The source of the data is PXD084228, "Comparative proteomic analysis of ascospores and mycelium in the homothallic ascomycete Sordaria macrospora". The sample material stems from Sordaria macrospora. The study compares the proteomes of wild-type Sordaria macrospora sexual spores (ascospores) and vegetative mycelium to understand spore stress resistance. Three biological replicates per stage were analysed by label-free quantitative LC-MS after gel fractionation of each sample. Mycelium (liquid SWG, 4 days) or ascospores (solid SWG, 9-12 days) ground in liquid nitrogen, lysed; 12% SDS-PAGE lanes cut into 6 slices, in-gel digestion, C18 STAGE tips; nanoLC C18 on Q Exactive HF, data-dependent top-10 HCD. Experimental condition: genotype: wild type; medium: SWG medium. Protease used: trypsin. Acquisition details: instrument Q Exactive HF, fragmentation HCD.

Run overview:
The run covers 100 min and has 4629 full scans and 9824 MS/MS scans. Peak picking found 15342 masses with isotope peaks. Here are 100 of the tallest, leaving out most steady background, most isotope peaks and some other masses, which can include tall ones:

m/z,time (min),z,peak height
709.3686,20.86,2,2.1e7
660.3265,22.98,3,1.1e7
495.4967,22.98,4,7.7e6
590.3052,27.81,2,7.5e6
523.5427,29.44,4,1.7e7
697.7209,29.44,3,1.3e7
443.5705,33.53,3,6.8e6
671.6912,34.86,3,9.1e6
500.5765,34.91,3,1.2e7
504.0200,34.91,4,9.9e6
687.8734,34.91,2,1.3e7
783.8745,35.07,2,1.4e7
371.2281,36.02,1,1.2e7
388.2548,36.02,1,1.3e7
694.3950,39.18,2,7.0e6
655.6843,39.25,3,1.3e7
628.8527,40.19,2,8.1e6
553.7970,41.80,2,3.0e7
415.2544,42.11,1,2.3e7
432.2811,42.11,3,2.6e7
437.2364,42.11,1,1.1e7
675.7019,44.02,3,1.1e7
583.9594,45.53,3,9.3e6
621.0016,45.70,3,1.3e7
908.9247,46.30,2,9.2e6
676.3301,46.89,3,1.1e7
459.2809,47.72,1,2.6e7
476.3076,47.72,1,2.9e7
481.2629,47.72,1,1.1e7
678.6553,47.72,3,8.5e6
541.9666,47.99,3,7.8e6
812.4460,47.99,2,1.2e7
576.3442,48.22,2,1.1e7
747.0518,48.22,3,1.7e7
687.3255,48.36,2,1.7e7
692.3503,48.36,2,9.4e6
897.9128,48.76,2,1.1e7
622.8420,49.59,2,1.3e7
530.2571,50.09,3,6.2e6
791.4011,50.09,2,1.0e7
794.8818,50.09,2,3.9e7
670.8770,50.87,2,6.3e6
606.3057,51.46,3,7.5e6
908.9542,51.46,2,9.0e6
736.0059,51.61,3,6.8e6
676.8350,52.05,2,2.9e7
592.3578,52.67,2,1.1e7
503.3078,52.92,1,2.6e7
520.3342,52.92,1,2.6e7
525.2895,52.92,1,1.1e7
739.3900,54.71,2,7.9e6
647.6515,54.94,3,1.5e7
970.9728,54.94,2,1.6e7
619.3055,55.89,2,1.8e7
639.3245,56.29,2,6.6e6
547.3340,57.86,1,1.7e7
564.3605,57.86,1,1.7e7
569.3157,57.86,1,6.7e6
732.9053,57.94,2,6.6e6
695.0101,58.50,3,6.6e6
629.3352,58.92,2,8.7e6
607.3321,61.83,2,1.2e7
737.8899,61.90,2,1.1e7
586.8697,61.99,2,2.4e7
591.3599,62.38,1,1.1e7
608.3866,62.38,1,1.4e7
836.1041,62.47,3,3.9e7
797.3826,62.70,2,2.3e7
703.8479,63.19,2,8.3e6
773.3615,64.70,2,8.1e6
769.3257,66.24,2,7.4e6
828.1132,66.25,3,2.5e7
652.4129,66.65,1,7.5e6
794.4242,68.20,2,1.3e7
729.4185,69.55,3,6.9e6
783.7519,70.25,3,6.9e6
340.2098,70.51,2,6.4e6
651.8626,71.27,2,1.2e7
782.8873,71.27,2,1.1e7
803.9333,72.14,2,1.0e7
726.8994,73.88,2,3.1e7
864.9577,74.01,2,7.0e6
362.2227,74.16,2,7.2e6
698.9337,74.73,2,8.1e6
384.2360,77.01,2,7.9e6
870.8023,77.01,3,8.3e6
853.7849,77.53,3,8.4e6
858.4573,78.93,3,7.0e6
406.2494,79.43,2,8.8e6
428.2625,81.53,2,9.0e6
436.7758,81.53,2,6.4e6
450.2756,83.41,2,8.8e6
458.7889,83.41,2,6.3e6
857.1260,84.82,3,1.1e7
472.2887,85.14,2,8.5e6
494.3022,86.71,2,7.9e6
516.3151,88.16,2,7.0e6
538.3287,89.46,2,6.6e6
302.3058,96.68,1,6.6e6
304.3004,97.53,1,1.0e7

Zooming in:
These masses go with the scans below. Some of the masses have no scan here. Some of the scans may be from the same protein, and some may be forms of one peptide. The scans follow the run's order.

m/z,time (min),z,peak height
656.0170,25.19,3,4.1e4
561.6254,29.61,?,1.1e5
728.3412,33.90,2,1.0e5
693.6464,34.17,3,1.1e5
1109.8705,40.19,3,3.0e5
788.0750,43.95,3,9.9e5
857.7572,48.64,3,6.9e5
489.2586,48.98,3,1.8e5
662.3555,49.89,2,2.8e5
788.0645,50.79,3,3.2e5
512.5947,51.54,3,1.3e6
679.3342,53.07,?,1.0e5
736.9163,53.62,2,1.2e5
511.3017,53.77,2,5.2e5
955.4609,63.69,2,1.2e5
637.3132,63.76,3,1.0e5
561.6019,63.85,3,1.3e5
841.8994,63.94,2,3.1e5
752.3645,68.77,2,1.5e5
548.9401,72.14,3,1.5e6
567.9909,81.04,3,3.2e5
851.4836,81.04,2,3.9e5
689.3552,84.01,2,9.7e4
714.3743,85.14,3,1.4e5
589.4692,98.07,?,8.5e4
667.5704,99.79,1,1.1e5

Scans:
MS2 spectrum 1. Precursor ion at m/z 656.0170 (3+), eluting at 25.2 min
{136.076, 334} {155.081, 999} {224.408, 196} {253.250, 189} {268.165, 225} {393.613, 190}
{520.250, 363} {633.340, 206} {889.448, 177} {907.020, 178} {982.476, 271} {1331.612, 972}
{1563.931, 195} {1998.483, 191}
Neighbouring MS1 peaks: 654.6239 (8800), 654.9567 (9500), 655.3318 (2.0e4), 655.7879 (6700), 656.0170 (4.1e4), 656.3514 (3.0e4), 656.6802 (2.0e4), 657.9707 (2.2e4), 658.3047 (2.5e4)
Shortlist:
1. GPLIVNQYVQHNQTQAR | low, 60%
2. something unlisted | low, 40%
From: SOM1 protein (SMACR_07653, A0A8S8ZEI5), if the peptide is right
Assignments:
136.08 immonium Y
155.08 b2
268.17 b3
982.48 y8

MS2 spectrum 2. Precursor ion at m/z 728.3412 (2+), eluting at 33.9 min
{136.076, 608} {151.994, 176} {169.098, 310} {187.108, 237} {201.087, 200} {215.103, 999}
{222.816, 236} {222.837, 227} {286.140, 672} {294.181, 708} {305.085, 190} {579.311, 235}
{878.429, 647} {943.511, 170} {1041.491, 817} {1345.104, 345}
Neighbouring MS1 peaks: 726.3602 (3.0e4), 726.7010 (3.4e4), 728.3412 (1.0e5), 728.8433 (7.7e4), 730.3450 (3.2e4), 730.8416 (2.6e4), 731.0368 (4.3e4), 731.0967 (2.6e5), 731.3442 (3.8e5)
Shortlist:
1. VDAEYGNQGLDFK | very high, 99%
From: Trehalase (SMACR_04377, A0A8S8ZK28)
Assignments:
136.08 immonium Y
187.11 a2
201.09 int. AE
215.10 b2
286.14 b3
294.18 y2
579.31 y5
878.43 y8
1041.49 y9

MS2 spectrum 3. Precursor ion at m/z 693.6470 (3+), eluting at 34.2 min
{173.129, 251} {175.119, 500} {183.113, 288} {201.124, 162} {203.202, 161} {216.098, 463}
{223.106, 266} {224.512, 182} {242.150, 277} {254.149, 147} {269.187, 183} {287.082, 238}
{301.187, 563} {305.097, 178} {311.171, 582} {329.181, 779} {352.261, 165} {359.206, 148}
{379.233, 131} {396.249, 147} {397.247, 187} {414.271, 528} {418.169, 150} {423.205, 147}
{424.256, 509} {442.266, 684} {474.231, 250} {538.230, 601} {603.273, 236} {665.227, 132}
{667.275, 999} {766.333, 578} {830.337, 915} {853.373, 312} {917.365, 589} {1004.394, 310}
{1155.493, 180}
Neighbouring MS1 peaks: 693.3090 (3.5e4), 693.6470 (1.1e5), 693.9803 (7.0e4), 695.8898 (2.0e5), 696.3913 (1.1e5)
Shortlist:
1. LSAGLIGSC[Carbamidomethyl]TNSSYEDM[Oxidation]TR via the M+1 peak | very high, 98%
From: Aconitate hydratase, mitochondrial (SMACR_05601, A0A8S8ZDA9)
Assignments:
173.13 a2
175.12 y1
183.11 b2-H2O
201.12 b2
216.10 int. TN
242.15 int. AGL
254.15 b3-H2O
301.19 a4
311.17 b4-H2O
329.18 b4
359.21 y3-CH4SO
414.27 a5
423.21 y3
424.26 b5-H2O
442.27 b5
474.23 y4-CH4SO
538.23 y4
603.27 y5-CH4SO
667.28 y5
766.33 y6-CH4SO
830.34 y6
853.37 y7-CH4SO
917.37 y7
1004.39 y8
1155.49 y10-CH4SO

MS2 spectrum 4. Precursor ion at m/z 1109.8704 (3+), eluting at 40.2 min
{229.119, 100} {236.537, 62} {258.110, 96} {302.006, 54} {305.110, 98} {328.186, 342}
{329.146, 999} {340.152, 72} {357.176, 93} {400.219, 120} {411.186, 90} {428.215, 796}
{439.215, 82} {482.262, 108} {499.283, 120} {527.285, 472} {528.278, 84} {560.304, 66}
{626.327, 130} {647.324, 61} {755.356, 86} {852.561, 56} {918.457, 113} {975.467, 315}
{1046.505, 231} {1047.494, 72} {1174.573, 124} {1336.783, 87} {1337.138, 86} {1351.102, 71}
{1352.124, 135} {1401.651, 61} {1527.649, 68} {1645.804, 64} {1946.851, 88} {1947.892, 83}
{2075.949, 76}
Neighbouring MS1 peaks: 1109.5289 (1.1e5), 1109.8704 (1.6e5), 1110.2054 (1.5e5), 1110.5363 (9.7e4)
Shortlist: no peptide assigned

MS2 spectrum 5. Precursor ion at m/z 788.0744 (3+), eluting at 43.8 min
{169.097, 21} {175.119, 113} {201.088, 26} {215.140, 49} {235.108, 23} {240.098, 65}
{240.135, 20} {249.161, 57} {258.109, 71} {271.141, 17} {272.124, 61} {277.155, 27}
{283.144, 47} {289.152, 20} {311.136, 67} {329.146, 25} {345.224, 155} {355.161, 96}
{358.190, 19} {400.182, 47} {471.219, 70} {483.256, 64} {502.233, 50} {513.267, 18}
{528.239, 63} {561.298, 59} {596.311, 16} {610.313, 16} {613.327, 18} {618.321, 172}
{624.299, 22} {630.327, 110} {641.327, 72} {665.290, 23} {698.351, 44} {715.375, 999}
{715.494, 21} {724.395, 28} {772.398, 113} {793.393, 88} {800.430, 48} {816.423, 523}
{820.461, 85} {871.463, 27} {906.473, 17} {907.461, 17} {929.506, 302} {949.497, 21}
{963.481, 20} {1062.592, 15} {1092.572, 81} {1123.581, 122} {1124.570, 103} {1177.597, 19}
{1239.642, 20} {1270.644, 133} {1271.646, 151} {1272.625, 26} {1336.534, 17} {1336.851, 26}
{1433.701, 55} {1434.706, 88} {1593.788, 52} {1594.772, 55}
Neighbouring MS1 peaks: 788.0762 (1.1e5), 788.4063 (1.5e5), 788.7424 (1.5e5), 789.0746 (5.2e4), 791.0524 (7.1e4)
Shortlist:
1. AAEQAGIKPAADFYITPGSEGIR | very high, 99%
From: Aconitate hydratase, mitochondrial (SMACR_05601, A0A8S8ZDA9)
Assignments:
169.10 int. PA
175.12 y1
201.09 int. AE
215.14 int. IT
240.10 int. EQ-H2O
240.14 int. PAA
249.16 int. YI-CO
258.11 int. EQ
272.12 b3
277.16 int. YI
283.14 int. FY-CO
311.14 int. FY
329.15 int. AEQ
345.22 y3
355.16 int. PAAD
358.19 y7++
400.18 b4
471.22 b5
502.23 int. PAADF
528.24 b6
561.30 y5
613.33 a7
618.32 y6
624.30 b7-NH3
641.33 b7
665.29 int. PAADFY
698.35 y7-NH3
715.38 y7
816.42 y8
929.51 y9
1092.57 y10
1123.58 b12
1239.64 y11
1270.64 b13
1271.65 b13 isotope
1433.70 b14
1434.71 b14 isotope
1593.79 y15

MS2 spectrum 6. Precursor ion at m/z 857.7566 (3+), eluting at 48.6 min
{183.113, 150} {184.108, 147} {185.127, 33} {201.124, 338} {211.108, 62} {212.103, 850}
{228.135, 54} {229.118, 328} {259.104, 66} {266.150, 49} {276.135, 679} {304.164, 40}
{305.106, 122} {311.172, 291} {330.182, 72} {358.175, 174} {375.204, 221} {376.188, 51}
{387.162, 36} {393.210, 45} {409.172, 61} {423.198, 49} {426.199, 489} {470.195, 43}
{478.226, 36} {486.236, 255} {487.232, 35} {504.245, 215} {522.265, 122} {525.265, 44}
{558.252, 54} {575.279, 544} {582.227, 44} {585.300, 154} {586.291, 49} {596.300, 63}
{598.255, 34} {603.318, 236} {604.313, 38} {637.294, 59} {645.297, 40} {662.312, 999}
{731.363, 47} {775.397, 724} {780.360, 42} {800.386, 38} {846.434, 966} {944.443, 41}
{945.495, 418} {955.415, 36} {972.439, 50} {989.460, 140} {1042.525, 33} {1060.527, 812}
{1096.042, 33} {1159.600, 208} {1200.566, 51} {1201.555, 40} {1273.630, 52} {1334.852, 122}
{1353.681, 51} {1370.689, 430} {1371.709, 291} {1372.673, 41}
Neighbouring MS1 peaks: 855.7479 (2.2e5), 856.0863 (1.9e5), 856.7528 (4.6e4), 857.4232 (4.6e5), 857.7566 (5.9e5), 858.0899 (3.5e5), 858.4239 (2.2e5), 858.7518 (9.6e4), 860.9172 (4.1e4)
Shortlist:
1. EVFQVQSGNPNPNVDVAISPSSER via the M+1 peak | high, 95%
From: Aconitate hydratase, mitochondrial (SMACR_05601, A0A8S8ZDA9)
Assignments:
184.11 int. NP-CO
185.13 int. AI
201.12 a2
211.11 b2-H2O
212.10 int. NP
228.14 int. QV
229.12 b2
259.10 int. SGN
276.14 int. FQ
304.16 y2
311.17 int. PNV
358.18 b3-H2O
375.20 int. VFQ
376.19 b3
387.16 int. QSGN
423.20 int. NPNP
426.20 int. PNVD
478.23 y4
486.24 b4-H2O
504.25 b4
522.27 int. PNPNV
525.27 int. PNVDV
558.25 y5-NH3
575.28 y5
585.30 b5-H2O
586.29 b5-NH3
603.32 b5
637.29 int. PNPNVD
662.31 y6
775.40 y7
800.39 b7-H2O
846.43 y8
945.50 y9
972.44 b9-NH3
989.46 b9
1042.53 y10-H2O
1060.53 y10
1159.60 y11
1200.57 b11
1273.63 y12
1353.68 y13-NH3
1370.69 y13

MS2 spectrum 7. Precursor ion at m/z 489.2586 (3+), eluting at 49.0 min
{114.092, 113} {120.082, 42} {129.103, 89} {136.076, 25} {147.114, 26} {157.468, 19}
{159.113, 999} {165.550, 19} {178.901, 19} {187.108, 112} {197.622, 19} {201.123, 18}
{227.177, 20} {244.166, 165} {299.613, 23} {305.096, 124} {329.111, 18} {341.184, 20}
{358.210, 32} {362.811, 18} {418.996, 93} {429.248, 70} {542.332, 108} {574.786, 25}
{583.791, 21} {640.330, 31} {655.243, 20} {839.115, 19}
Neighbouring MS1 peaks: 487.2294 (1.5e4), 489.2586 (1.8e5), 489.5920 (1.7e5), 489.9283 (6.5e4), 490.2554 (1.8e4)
Shortlist: no confident match

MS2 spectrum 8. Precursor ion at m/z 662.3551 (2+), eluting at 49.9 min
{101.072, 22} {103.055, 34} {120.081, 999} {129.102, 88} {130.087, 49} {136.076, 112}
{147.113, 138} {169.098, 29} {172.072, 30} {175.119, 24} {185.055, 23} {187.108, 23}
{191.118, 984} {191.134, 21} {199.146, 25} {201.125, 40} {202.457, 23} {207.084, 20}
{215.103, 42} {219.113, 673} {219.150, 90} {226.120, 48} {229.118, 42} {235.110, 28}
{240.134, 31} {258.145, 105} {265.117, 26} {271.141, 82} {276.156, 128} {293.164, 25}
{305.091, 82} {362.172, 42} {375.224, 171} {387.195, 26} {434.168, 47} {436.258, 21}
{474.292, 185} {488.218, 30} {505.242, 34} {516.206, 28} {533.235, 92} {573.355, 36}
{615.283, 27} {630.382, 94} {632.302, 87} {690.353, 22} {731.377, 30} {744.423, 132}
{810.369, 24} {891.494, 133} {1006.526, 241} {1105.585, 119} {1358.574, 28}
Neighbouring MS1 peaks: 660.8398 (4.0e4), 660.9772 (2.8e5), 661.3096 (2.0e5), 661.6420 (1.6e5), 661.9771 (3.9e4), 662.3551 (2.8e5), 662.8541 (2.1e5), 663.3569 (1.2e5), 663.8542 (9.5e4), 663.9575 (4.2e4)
Shortlist:
1. AFVDFNGVVVEK | very high, 99%
From: Trehalase (SMACR_04377, A0A8S8ZK28)
Assignments:
120.08 immonium F
129.10 y1-H2O
130.09 y1-NH3
147.11 y1
172.07 int. NG
187.11 int. VD-CO
191.12 a2
199.15 int. VV
201.13 int. VE-CO
215.10 int. VD
219.11 b2
229.12 int. VE
258.15 y2-H2O
271.14 int. NGV
276.16 y2
362.17 int. FVD
375.22 y3
434.17 int. DFNG
474.29 y4
573.36 y5
630.38 y6
744.42 y7
891.49 y8
1006.53 y9
1105.59 y10

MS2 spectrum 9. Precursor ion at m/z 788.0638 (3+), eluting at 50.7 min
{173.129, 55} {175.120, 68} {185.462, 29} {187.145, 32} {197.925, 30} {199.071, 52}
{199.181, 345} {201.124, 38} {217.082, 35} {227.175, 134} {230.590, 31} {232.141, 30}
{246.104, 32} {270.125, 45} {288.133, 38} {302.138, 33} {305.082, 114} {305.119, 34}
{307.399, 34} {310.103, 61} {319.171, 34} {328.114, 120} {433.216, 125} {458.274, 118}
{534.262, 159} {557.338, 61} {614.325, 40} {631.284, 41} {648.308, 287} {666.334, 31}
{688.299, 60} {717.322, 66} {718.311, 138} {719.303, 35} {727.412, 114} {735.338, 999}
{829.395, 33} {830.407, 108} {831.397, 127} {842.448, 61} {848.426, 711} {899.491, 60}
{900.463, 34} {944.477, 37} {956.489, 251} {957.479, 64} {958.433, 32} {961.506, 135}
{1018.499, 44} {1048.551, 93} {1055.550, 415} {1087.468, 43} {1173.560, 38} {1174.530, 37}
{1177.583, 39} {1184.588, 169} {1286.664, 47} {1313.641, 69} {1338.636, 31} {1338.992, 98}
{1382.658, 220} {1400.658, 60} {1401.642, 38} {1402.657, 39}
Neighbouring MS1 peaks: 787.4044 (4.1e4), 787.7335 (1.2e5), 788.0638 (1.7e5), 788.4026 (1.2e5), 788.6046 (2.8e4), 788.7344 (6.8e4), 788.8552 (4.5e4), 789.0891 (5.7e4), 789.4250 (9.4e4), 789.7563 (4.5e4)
Shortlist:
1. ILYSHLDNVEESLLSNTNSGR via the M+1 peak | very high, 99%
From: Aconitate hydratase, mitochondrial (SMACR_05601, A0A8S8ZDA9)
Assignments:
173.13 int. SL-CO
175.12 y1
199.07 int. ES-H2O
199.18 a2
201.12 int. SL
217.08 int. ES
227.18 b2
232.14 y2
319.17 y3
433.22 y4
534.26 y5
614.33 b5
631.28 y6-NH3
648.31 y6
717.32 y7-H2O
718.31 y7-NH3
727.41 b6
735.34 y7
830.41 y8-H2O
831.40 y8-NH3
842.45 b7
848.43 y8
944.48 y9-NH3
956.49 b8
961.51 y9
1048.55 y10
1055.55 b9
1177.58 y11
1184.59 b10
1313.64 b11
1382.66 b12-H2O
1400.66 b12

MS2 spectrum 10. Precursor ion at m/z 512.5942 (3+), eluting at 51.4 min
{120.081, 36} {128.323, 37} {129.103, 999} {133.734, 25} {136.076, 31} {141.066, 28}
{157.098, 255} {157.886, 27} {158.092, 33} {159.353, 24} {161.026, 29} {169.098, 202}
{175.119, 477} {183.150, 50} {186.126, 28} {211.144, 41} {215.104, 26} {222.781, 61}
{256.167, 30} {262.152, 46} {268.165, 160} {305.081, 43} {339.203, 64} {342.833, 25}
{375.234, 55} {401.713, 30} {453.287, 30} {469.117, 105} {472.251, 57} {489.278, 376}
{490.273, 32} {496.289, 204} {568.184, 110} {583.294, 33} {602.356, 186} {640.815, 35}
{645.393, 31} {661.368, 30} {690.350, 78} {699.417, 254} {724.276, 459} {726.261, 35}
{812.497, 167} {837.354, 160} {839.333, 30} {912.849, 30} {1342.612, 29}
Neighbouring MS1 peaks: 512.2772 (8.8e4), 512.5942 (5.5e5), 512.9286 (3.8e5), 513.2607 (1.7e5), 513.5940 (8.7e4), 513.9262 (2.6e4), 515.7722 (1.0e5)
Shortlist: unidentified

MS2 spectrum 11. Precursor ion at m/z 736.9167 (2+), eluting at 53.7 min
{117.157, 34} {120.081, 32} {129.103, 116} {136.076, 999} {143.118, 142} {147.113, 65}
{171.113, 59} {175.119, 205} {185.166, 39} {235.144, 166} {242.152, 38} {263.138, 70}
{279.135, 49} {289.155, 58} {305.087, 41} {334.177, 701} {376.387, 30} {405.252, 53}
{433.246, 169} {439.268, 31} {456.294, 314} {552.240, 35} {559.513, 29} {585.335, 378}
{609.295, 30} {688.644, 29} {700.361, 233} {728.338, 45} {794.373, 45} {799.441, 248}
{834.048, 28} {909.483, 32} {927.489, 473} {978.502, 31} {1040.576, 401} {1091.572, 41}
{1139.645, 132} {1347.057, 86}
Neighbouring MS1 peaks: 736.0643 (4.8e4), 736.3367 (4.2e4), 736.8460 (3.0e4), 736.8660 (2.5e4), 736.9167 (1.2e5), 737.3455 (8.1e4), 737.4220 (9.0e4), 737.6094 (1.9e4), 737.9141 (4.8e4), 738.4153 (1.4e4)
Shortlist: none found

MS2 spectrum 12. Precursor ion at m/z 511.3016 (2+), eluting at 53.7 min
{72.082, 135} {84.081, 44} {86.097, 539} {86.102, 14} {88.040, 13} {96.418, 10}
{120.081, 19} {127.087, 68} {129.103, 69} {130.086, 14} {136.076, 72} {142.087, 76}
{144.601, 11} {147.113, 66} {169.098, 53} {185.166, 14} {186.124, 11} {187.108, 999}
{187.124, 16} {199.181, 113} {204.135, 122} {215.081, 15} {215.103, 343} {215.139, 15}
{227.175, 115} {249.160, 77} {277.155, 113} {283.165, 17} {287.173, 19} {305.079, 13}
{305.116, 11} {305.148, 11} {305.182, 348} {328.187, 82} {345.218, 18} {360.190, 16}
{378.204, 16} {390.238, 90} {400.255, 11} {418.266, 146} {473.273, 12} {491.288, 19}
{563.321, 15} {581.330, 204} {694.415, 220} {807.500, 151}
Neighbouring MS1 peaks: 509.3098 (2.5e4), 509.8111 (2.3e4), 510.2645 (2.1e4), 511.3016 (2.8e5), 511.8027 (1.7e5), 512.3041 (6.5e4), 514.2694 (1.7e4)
Shortlist:
1. DVILYLTGK | very high, 99%
From: Aconitate hydratase, mitochondrial (SMACR_05601, A0A8S8ZDA9)
Assignments:
72.08 immonium V
84.08 immonium K-NH3
86.10 immonium L/I
88.04 a1
129.10 y1-H2O
130.09 y1-NH3
136.08 immonium Y
147.11 y1
186.12 y2-H2O
187.11 a2
199.18 int. IL-CO
204.14 y2
215.10 b2
215.14 int. LT
227.18 int. IL
249.16 int. LY-CO
277.16 int. LY
287.17 y3-H2O
305.18 y3
328.19 b3
360.19 int. YLT-H2O
378.20 int. YLT
390.24 int. ILY
400.26 y4-H2O
418.27 y4
491.29 int. LYLT
563.32 y5-H2O
581.33 y5
694.42 y6
807.50 y7

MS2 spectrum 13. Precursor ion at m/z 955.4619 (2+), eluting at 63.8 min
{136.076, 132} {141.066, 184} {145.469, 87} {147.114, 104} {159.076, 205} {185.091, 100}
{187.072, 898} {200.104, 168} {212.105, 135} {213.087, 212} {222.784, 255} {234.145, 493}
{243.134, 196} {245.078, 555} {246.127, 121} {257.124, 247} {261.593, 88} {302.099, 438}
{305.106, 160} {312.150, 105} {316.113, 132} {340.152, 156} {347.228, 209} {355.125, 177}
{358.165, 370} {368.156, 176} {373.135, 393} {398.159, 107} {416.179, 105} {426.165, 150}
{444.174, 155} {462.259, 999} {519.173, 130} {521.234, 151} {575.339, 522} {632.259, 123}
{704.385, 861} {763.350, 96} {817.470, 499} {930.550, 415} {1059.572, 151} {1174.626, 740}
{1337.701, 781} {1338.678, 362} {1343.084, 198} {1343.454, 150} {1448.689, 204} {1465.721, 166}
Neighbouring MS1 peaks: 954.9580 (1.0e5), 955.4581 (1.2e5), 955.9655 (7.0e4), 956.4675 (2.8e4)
Shortlist:
1. ADEGAQYDELIEIDLSK via the M+1 peak | very high, 99%
From: Aconitate hydratase, mitochondrial (SMACR_05601, A0A8S8ZDA9)
Assignments:
136.08 immonium Y
147.11 y1
159.08 a2
187.07 b2
200.10 int. AQ
234.15 y2
243.13 int. EL
245.08 int. DE
257.12 int. GAQ
302.10 int. DEG
316.11 b3
347.23 y3
355.13 b4-H2O
373.14 b4
416.18 a5
426.17 b5-H2O
444.17 b5
462.26 y4
575.34 y5
704.39 y6
817.47 y7
930.55 y8
1059.57 y9
1174.63 y10
1337.70 y11
1448.69 y12-NH3
1465.72 y12

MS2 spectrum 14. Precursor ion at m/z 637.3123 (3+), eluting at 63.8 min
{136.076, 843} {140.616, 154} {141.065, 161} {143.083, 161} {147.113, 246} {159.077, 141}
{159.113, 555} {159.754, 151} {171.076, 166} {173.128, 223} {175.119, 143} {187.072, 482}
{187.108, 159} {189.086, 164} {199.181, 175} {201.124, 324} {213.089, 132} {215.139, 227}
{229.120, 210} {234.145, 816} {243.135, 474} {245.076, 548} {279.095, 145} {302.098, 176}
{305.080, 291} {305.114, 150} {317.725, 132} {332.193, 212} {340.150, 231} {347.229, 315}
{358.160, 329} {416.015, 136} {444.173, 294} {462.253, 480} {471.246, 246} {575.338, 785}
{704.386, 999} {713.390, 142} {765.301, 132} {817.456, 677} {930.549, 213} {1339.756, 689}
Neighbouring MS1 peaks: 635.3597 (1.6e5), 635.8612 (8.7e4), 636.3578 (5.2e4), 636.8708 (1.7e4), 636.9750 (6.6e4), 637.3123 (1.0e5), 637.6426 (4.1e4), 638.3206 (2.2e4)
Shortlist:
1. ADEGAQYDELIEIDLSK via the M+1 peak | very high, 98%
From: Aconitate hydratase, mitochondrial (SMACR_05601, A0A8S8ZDA9)
Assignments:
136.08 immonium Y
147.11 y1
159.08 a2
173.13 int. LS-CO
187.07 b2
201.12 int. LS
215.14 int. EL-CO
229.12 int. ID
234.15 y2
243.14 int. EL
245.08 int. DE
279.10 int. YD
302.10 int. DEG
340.15 int. DEL-H2O
347.23 y3
358.16 int. DEL
444.17 b5
462.25 y4
471.25 int. DELI
575.34 y5
704.39 y6
817.46 y7
930.55 y8

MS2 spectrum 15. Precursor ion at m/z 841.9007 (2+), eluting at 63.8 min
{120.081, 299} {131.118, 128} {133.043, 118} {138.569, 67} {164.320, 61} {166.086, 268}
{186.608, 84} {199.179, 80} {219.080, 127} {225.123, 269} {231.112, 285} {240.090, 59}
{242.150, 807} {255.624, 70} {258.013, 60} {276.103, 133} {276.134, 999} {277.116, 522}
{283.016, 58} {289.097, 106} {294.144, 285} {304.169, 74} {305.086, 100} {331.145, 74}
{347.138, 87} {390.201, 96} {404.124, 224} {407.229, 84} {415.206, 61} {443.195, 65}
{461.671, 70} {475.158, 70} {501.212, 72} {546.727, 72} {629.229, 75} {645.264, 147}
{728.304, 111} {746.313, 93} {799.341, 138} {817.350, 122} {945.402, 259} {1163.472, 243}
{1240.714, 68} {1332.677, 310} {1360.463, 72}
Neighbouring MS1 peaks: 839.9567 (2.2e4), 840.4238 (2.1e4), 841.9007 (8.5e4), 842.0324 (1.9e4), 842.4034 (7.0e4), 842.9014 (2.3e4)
Shortlist:
1. VNMQDASAQM[Oxidation]ALLQF | very high, 99%
From: Aconitate hydratase, mitochondrial (SMACR_05601, A0A8S8ZDA9)
Assignments:
120.08 immonium F
166.09 y1
276.13 y2-H2O
277.12 y2-NH3
294.14 y2
347.14 int. AQM[Oxidation]
390.20 y3-NH3
407.23 y3
728.30 b7-H2O
746.31 b7
799.34 b8-H2O
817.35 b8
945.40 b9
1163.47 b11

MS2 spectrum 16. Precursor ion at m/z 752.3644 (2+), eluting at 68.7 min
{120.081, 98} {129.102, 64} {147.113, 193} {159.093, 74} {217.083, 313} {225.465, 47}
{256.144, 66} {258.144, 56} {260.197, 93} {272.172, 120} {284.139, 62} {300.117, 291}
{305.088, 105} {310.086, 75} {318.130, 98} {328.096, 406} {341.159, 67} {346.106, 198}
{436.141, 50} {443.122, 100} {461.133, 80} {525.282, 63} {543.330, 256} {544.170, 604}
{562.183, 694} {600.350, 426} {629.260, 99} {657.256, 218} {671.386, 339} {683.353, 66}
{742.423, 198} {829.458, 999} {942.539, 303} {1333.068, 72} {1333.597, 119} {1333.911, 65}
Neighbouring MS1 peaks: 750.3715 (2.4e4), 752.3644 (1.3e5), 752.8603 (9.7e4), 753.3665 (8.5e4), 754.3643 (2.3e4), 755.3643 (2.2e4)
Shortlist:
1. C[Pyro-carbamidomethyl]TTDTISAAGPWLK | moderate, 70%
2. something unlisted | very low, 30%
From: Aconitate hydratase, mitochondrial (SMACR_05601, A0A8S8ZDA9), if the peptide is right
Assignments:
129.10 y1-H2O
147.11 y1
159.09 immonium W
217.08 int. TD
256.14 int. PW-CO
260.20 y2
284.14 int. PW
300.12 int. TTD-H2O
318.13 int. TTD
328.10 b3-H2O
341.16 int. GPW
346.11 b3
443.12 b4-H2O
461.13 b4
543.33 y4
544.17 b5-H2O
562.18 b5
600.35 y5
657.26 b6-H2O
671.39 y6
742.42 y7
829.46 y8
942.54 y9

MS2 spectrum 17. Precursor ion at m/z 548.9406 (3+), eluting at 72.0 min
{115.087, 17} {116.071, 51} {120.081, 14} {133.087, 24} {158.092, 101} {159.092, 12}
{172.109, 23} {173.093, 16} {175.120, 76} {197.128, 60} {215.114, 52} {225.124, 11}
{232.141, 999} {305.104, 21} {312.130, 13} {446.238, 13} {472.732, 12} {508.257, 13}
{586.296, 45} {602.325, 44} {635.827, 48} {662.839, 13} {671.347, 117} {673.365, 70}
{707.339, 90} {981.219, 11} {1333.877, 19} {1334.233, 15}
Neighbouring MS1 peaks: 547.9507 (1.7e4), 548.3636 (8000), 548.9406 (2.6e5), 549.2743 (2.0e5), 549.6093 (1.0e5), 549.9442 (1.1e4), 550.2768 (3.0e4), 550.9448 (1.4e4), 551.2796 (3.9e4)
Shortlist: unknown

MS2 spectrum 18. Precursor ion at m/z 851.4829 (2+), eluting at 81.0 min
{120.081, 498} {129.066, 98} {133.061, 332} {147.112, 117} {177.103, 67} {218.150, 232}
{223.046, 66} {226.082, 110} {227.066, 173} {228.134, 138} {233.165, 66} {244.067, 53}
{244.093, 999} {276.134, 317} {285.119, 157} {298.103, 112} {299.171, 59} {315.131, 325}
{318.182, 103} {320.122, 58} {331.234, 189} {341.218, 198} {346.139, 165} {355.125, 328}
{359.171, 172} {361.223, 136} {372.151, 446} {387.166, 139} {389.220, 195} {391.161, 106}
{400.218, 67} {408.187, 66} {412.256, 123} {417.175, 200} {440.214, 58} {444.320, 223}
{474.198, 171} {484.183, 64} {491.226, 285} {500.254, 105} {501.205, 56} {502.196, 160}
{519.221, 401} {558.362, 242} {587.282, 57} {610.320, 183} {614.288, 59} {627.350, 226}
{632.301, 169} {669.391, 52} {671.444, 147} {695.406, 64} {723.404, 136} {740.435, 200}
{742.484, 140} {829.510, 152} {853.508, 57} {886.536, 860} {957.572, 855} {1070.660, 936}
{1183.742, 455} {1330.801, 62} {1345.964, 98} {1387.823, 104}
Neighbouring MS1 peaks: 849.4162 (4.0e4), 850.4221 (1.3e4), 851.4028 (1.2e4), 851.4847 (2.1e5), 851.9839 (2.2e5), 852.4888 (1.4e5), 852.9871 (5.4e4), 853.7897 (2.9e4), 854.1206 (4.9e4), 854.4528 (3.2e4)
Shortlist:
1. DQAGFILAGSALNLLAK | very high, 99%
From: Aconitate hydratase, mitochondrial (SMACR_05601, A0A8S8ZDA9)
Assignments:
120.08 immonium F
129.07 int. AG
147.11 y1
218.15 y2
226.08 b2-H2O
227.07 b2-NH3
228.13 int. LN
244.09 b2
276.13 int. AGF
298.10 b3-NH3
299.17 int. ALN
315.13 b3
318.18 int. GFI
331.23 y3
341.22 int. LNL
355.13 b4-NH3
372.15 b4
389.22 int. AGFI
412.26 int. ALNL
444.32 y4
491.23 a5
501.21 b5-H2O
502.20 b5-NH3
519.22 b5
558.36 y5
614.29 b6-H2O
632.30 b6
671.44 y6
742.48 y7
829.51 y8
886.54 y9
957.57 y10
1070.66 y11
1183.74 y12
1330.80 y13
1387.82 y14

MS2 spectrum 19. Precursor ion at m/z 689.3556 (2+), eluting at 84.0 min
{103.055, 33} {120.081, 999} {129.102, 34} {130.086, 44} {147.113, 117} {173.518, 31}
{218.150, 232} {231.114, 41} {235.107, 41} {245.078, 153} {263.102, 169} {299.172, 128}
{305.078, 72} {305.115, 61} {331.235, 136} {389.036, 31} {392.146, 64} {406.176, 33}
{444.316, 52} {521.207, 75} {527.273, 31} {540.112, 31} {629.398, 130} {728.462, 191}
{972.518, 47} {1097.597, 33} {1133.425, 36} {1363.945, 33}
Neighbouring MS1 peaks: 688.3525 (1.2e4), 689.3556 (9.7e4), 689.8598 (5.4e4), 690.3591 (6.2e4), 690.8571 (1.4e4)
Shortlist:
1. [Gln->pyro-Glu]-QFFDEVNALIAK | very high, 99%
From: Nucleoporin-interacting protein NIC96 (SMACR_02409, A0A8S8ZKL7)
Assignments:
120.08 immonium F
129.10 y1-H2O
130.09 y1-NH3
147.11 y1
218.15 y2
231.11 a2
235.11 int. FD-CO
245.08 int. DE
263.10 int. FD
299.17 int. NAL
331.24 y3
392.15 int. FDE
406.18 b3
444.32 y4
521.21 b4
629.40 y6
728.46 y7

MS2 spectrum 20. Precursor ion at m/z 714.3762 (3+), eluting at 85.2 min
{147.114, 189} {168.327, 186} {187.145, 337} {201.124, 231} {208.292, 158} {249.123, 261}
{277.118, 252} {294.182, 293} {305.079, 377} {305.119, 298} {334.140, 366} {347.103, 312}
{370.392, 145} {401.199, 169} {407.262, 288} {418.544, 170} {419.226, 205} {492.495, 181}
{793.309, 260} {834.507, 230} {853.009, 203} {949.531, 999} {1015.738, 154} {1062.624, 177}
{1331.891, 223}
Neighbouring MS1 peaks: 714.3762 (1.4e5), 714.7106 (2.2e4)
Shortlist:
1. FEGIC[Carbamidomethyl]ADLATIDLNSLLFK via the M+1 peak | very high, 99%
From: Trehalase (SMACR_04377, A0A8S8ZK28)
Assignments:
147.11 y1
201.12 int. SL
249.12 a2
277.12 b2
294.18 y2
334.14 b3
347.10 int. C[Carbamidomethyl]AD
407.26 y3
793.31 b7
834.51 y7
949.53 y8
1062.62 y9

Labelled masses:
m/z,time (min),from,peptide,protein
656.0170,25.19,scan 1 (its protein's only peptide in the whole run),GPLIVNQYVQHNQTQAR (uncertain),"SOM1 protein (A0A8S8ZEI5), if the peptide is right (rests on one peptide)"
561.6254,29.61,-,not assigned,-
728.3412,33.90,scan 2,VDAEYGNQGLDFK,Trehalase (A0A8S8ZK28)
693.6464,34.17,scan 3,LSAGLIGSC[Carbamidomethyl]TNSSYEDM[Oxidation]TR via the M+1 peak,"Aconitate hydratase, mitochondrial (A0A8S8ZDA9)"
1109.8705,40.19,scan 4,not assigned,-
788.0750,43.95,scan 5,AAEQAGIKPAADFYITPGSEGIR,"Aconitate hydratase, mitochondrial (A0A8S8ZDA9)"
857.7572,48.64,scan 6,EVFQVQSGNPNPNVDVAISPSSER via the M+1 peak,"Aconitate hydratase, mitochondrial (A0A8S8ZDA9)"
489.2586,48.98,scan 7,not assigned,-
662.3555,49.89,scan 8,AFVDFNGVVVEK,Trehalase (A0A8S8ZK28)
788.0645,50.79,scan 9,ILYSHLDNVEESLLSNTNSGR via the M+1 peak,"Aconitate hydratase, mitochondrial (A0A8S8ZDA9)"
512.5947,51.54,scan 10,not assigned,-
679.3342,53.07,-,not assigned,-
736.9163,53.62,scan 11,not assigned,-
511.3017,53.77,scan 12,DVILYLTGK,"Aconitate hydratase, mitochondrial (A0A8S8ZDA9)"
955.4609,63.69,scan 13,ADEGAQYDELIEIDLSK via the M+1 peak,"Aconitate hydratase, mitochondrial (A0A8S8ZDA9)"
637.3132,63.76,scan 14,ADEGAQYDELIEIDLSK via the M+1 peak,"Aconitate hydratase, mitochondrial (A0A8S8ZDA9)"
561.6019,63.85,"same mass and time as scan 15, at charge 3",VNMQDASAQM[Oxidation]ALLQF,"Aconitate hydratase, mitochondrial (A0A8S8ZDA9)"
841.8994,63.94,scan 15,VNMQDASAQM[Oxidation]ALLQF,"Aconitate hydratase, mitochondrial (A0A8S8ZDA9)"
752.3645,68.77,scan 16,C[Pyro-carbamidomethyl]TTDTISAAGPWLK (uncertain),"Aconitate hydratase, mitochondrial (A0A8S8ZDA9), if the peptide is right"
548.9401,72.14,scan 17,not assigned,-
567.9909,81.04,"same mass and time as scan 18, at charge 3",DQAGFILAGSALNLLAK,"Aconitate hydratase, mitochondrial (A0A8S8ZDA9)"
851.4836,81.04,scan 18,DQAGFILAGSALNLLAK,"Aconitate hydratase, mitochondrial (A0A8S8ZDA9)"
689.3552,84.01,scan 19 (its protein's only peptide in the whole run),[Gln->pyro-Glu]-QFFDEVNALIAK,Nucleoporin-interacting protein NIC96 (A0A8S8ZKL7) (rests on one peptide)
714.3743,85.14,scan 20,FEGIC[Carbamidomethyl]ADLATIDLNSLLFK via the M+1 peak,Trehalase (A0A8S8ZK28)
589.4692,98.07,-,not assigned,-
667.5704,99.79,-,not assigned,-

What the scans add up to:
- Scans 2, 8 and 20: 3 peptides of Trehalase (SMACR_04377, A0A8S8ZK28). These scans cover residues 466-484, 655-666 and 678-690 of its 744 residues.
- Scans 3, 5, 6, 9, 12, 13, 14, 15 and 18: 8 peptides of Aconitate hydratase, mitochondrial (SMACR_05601, A0A8S8ZDA9). These scans cover residues 75-95, 110-124, 260-268, 353-369, 402-420, 427-449, 568-591 and 791-807 of its 809 residues. Scan 16 may belong here too.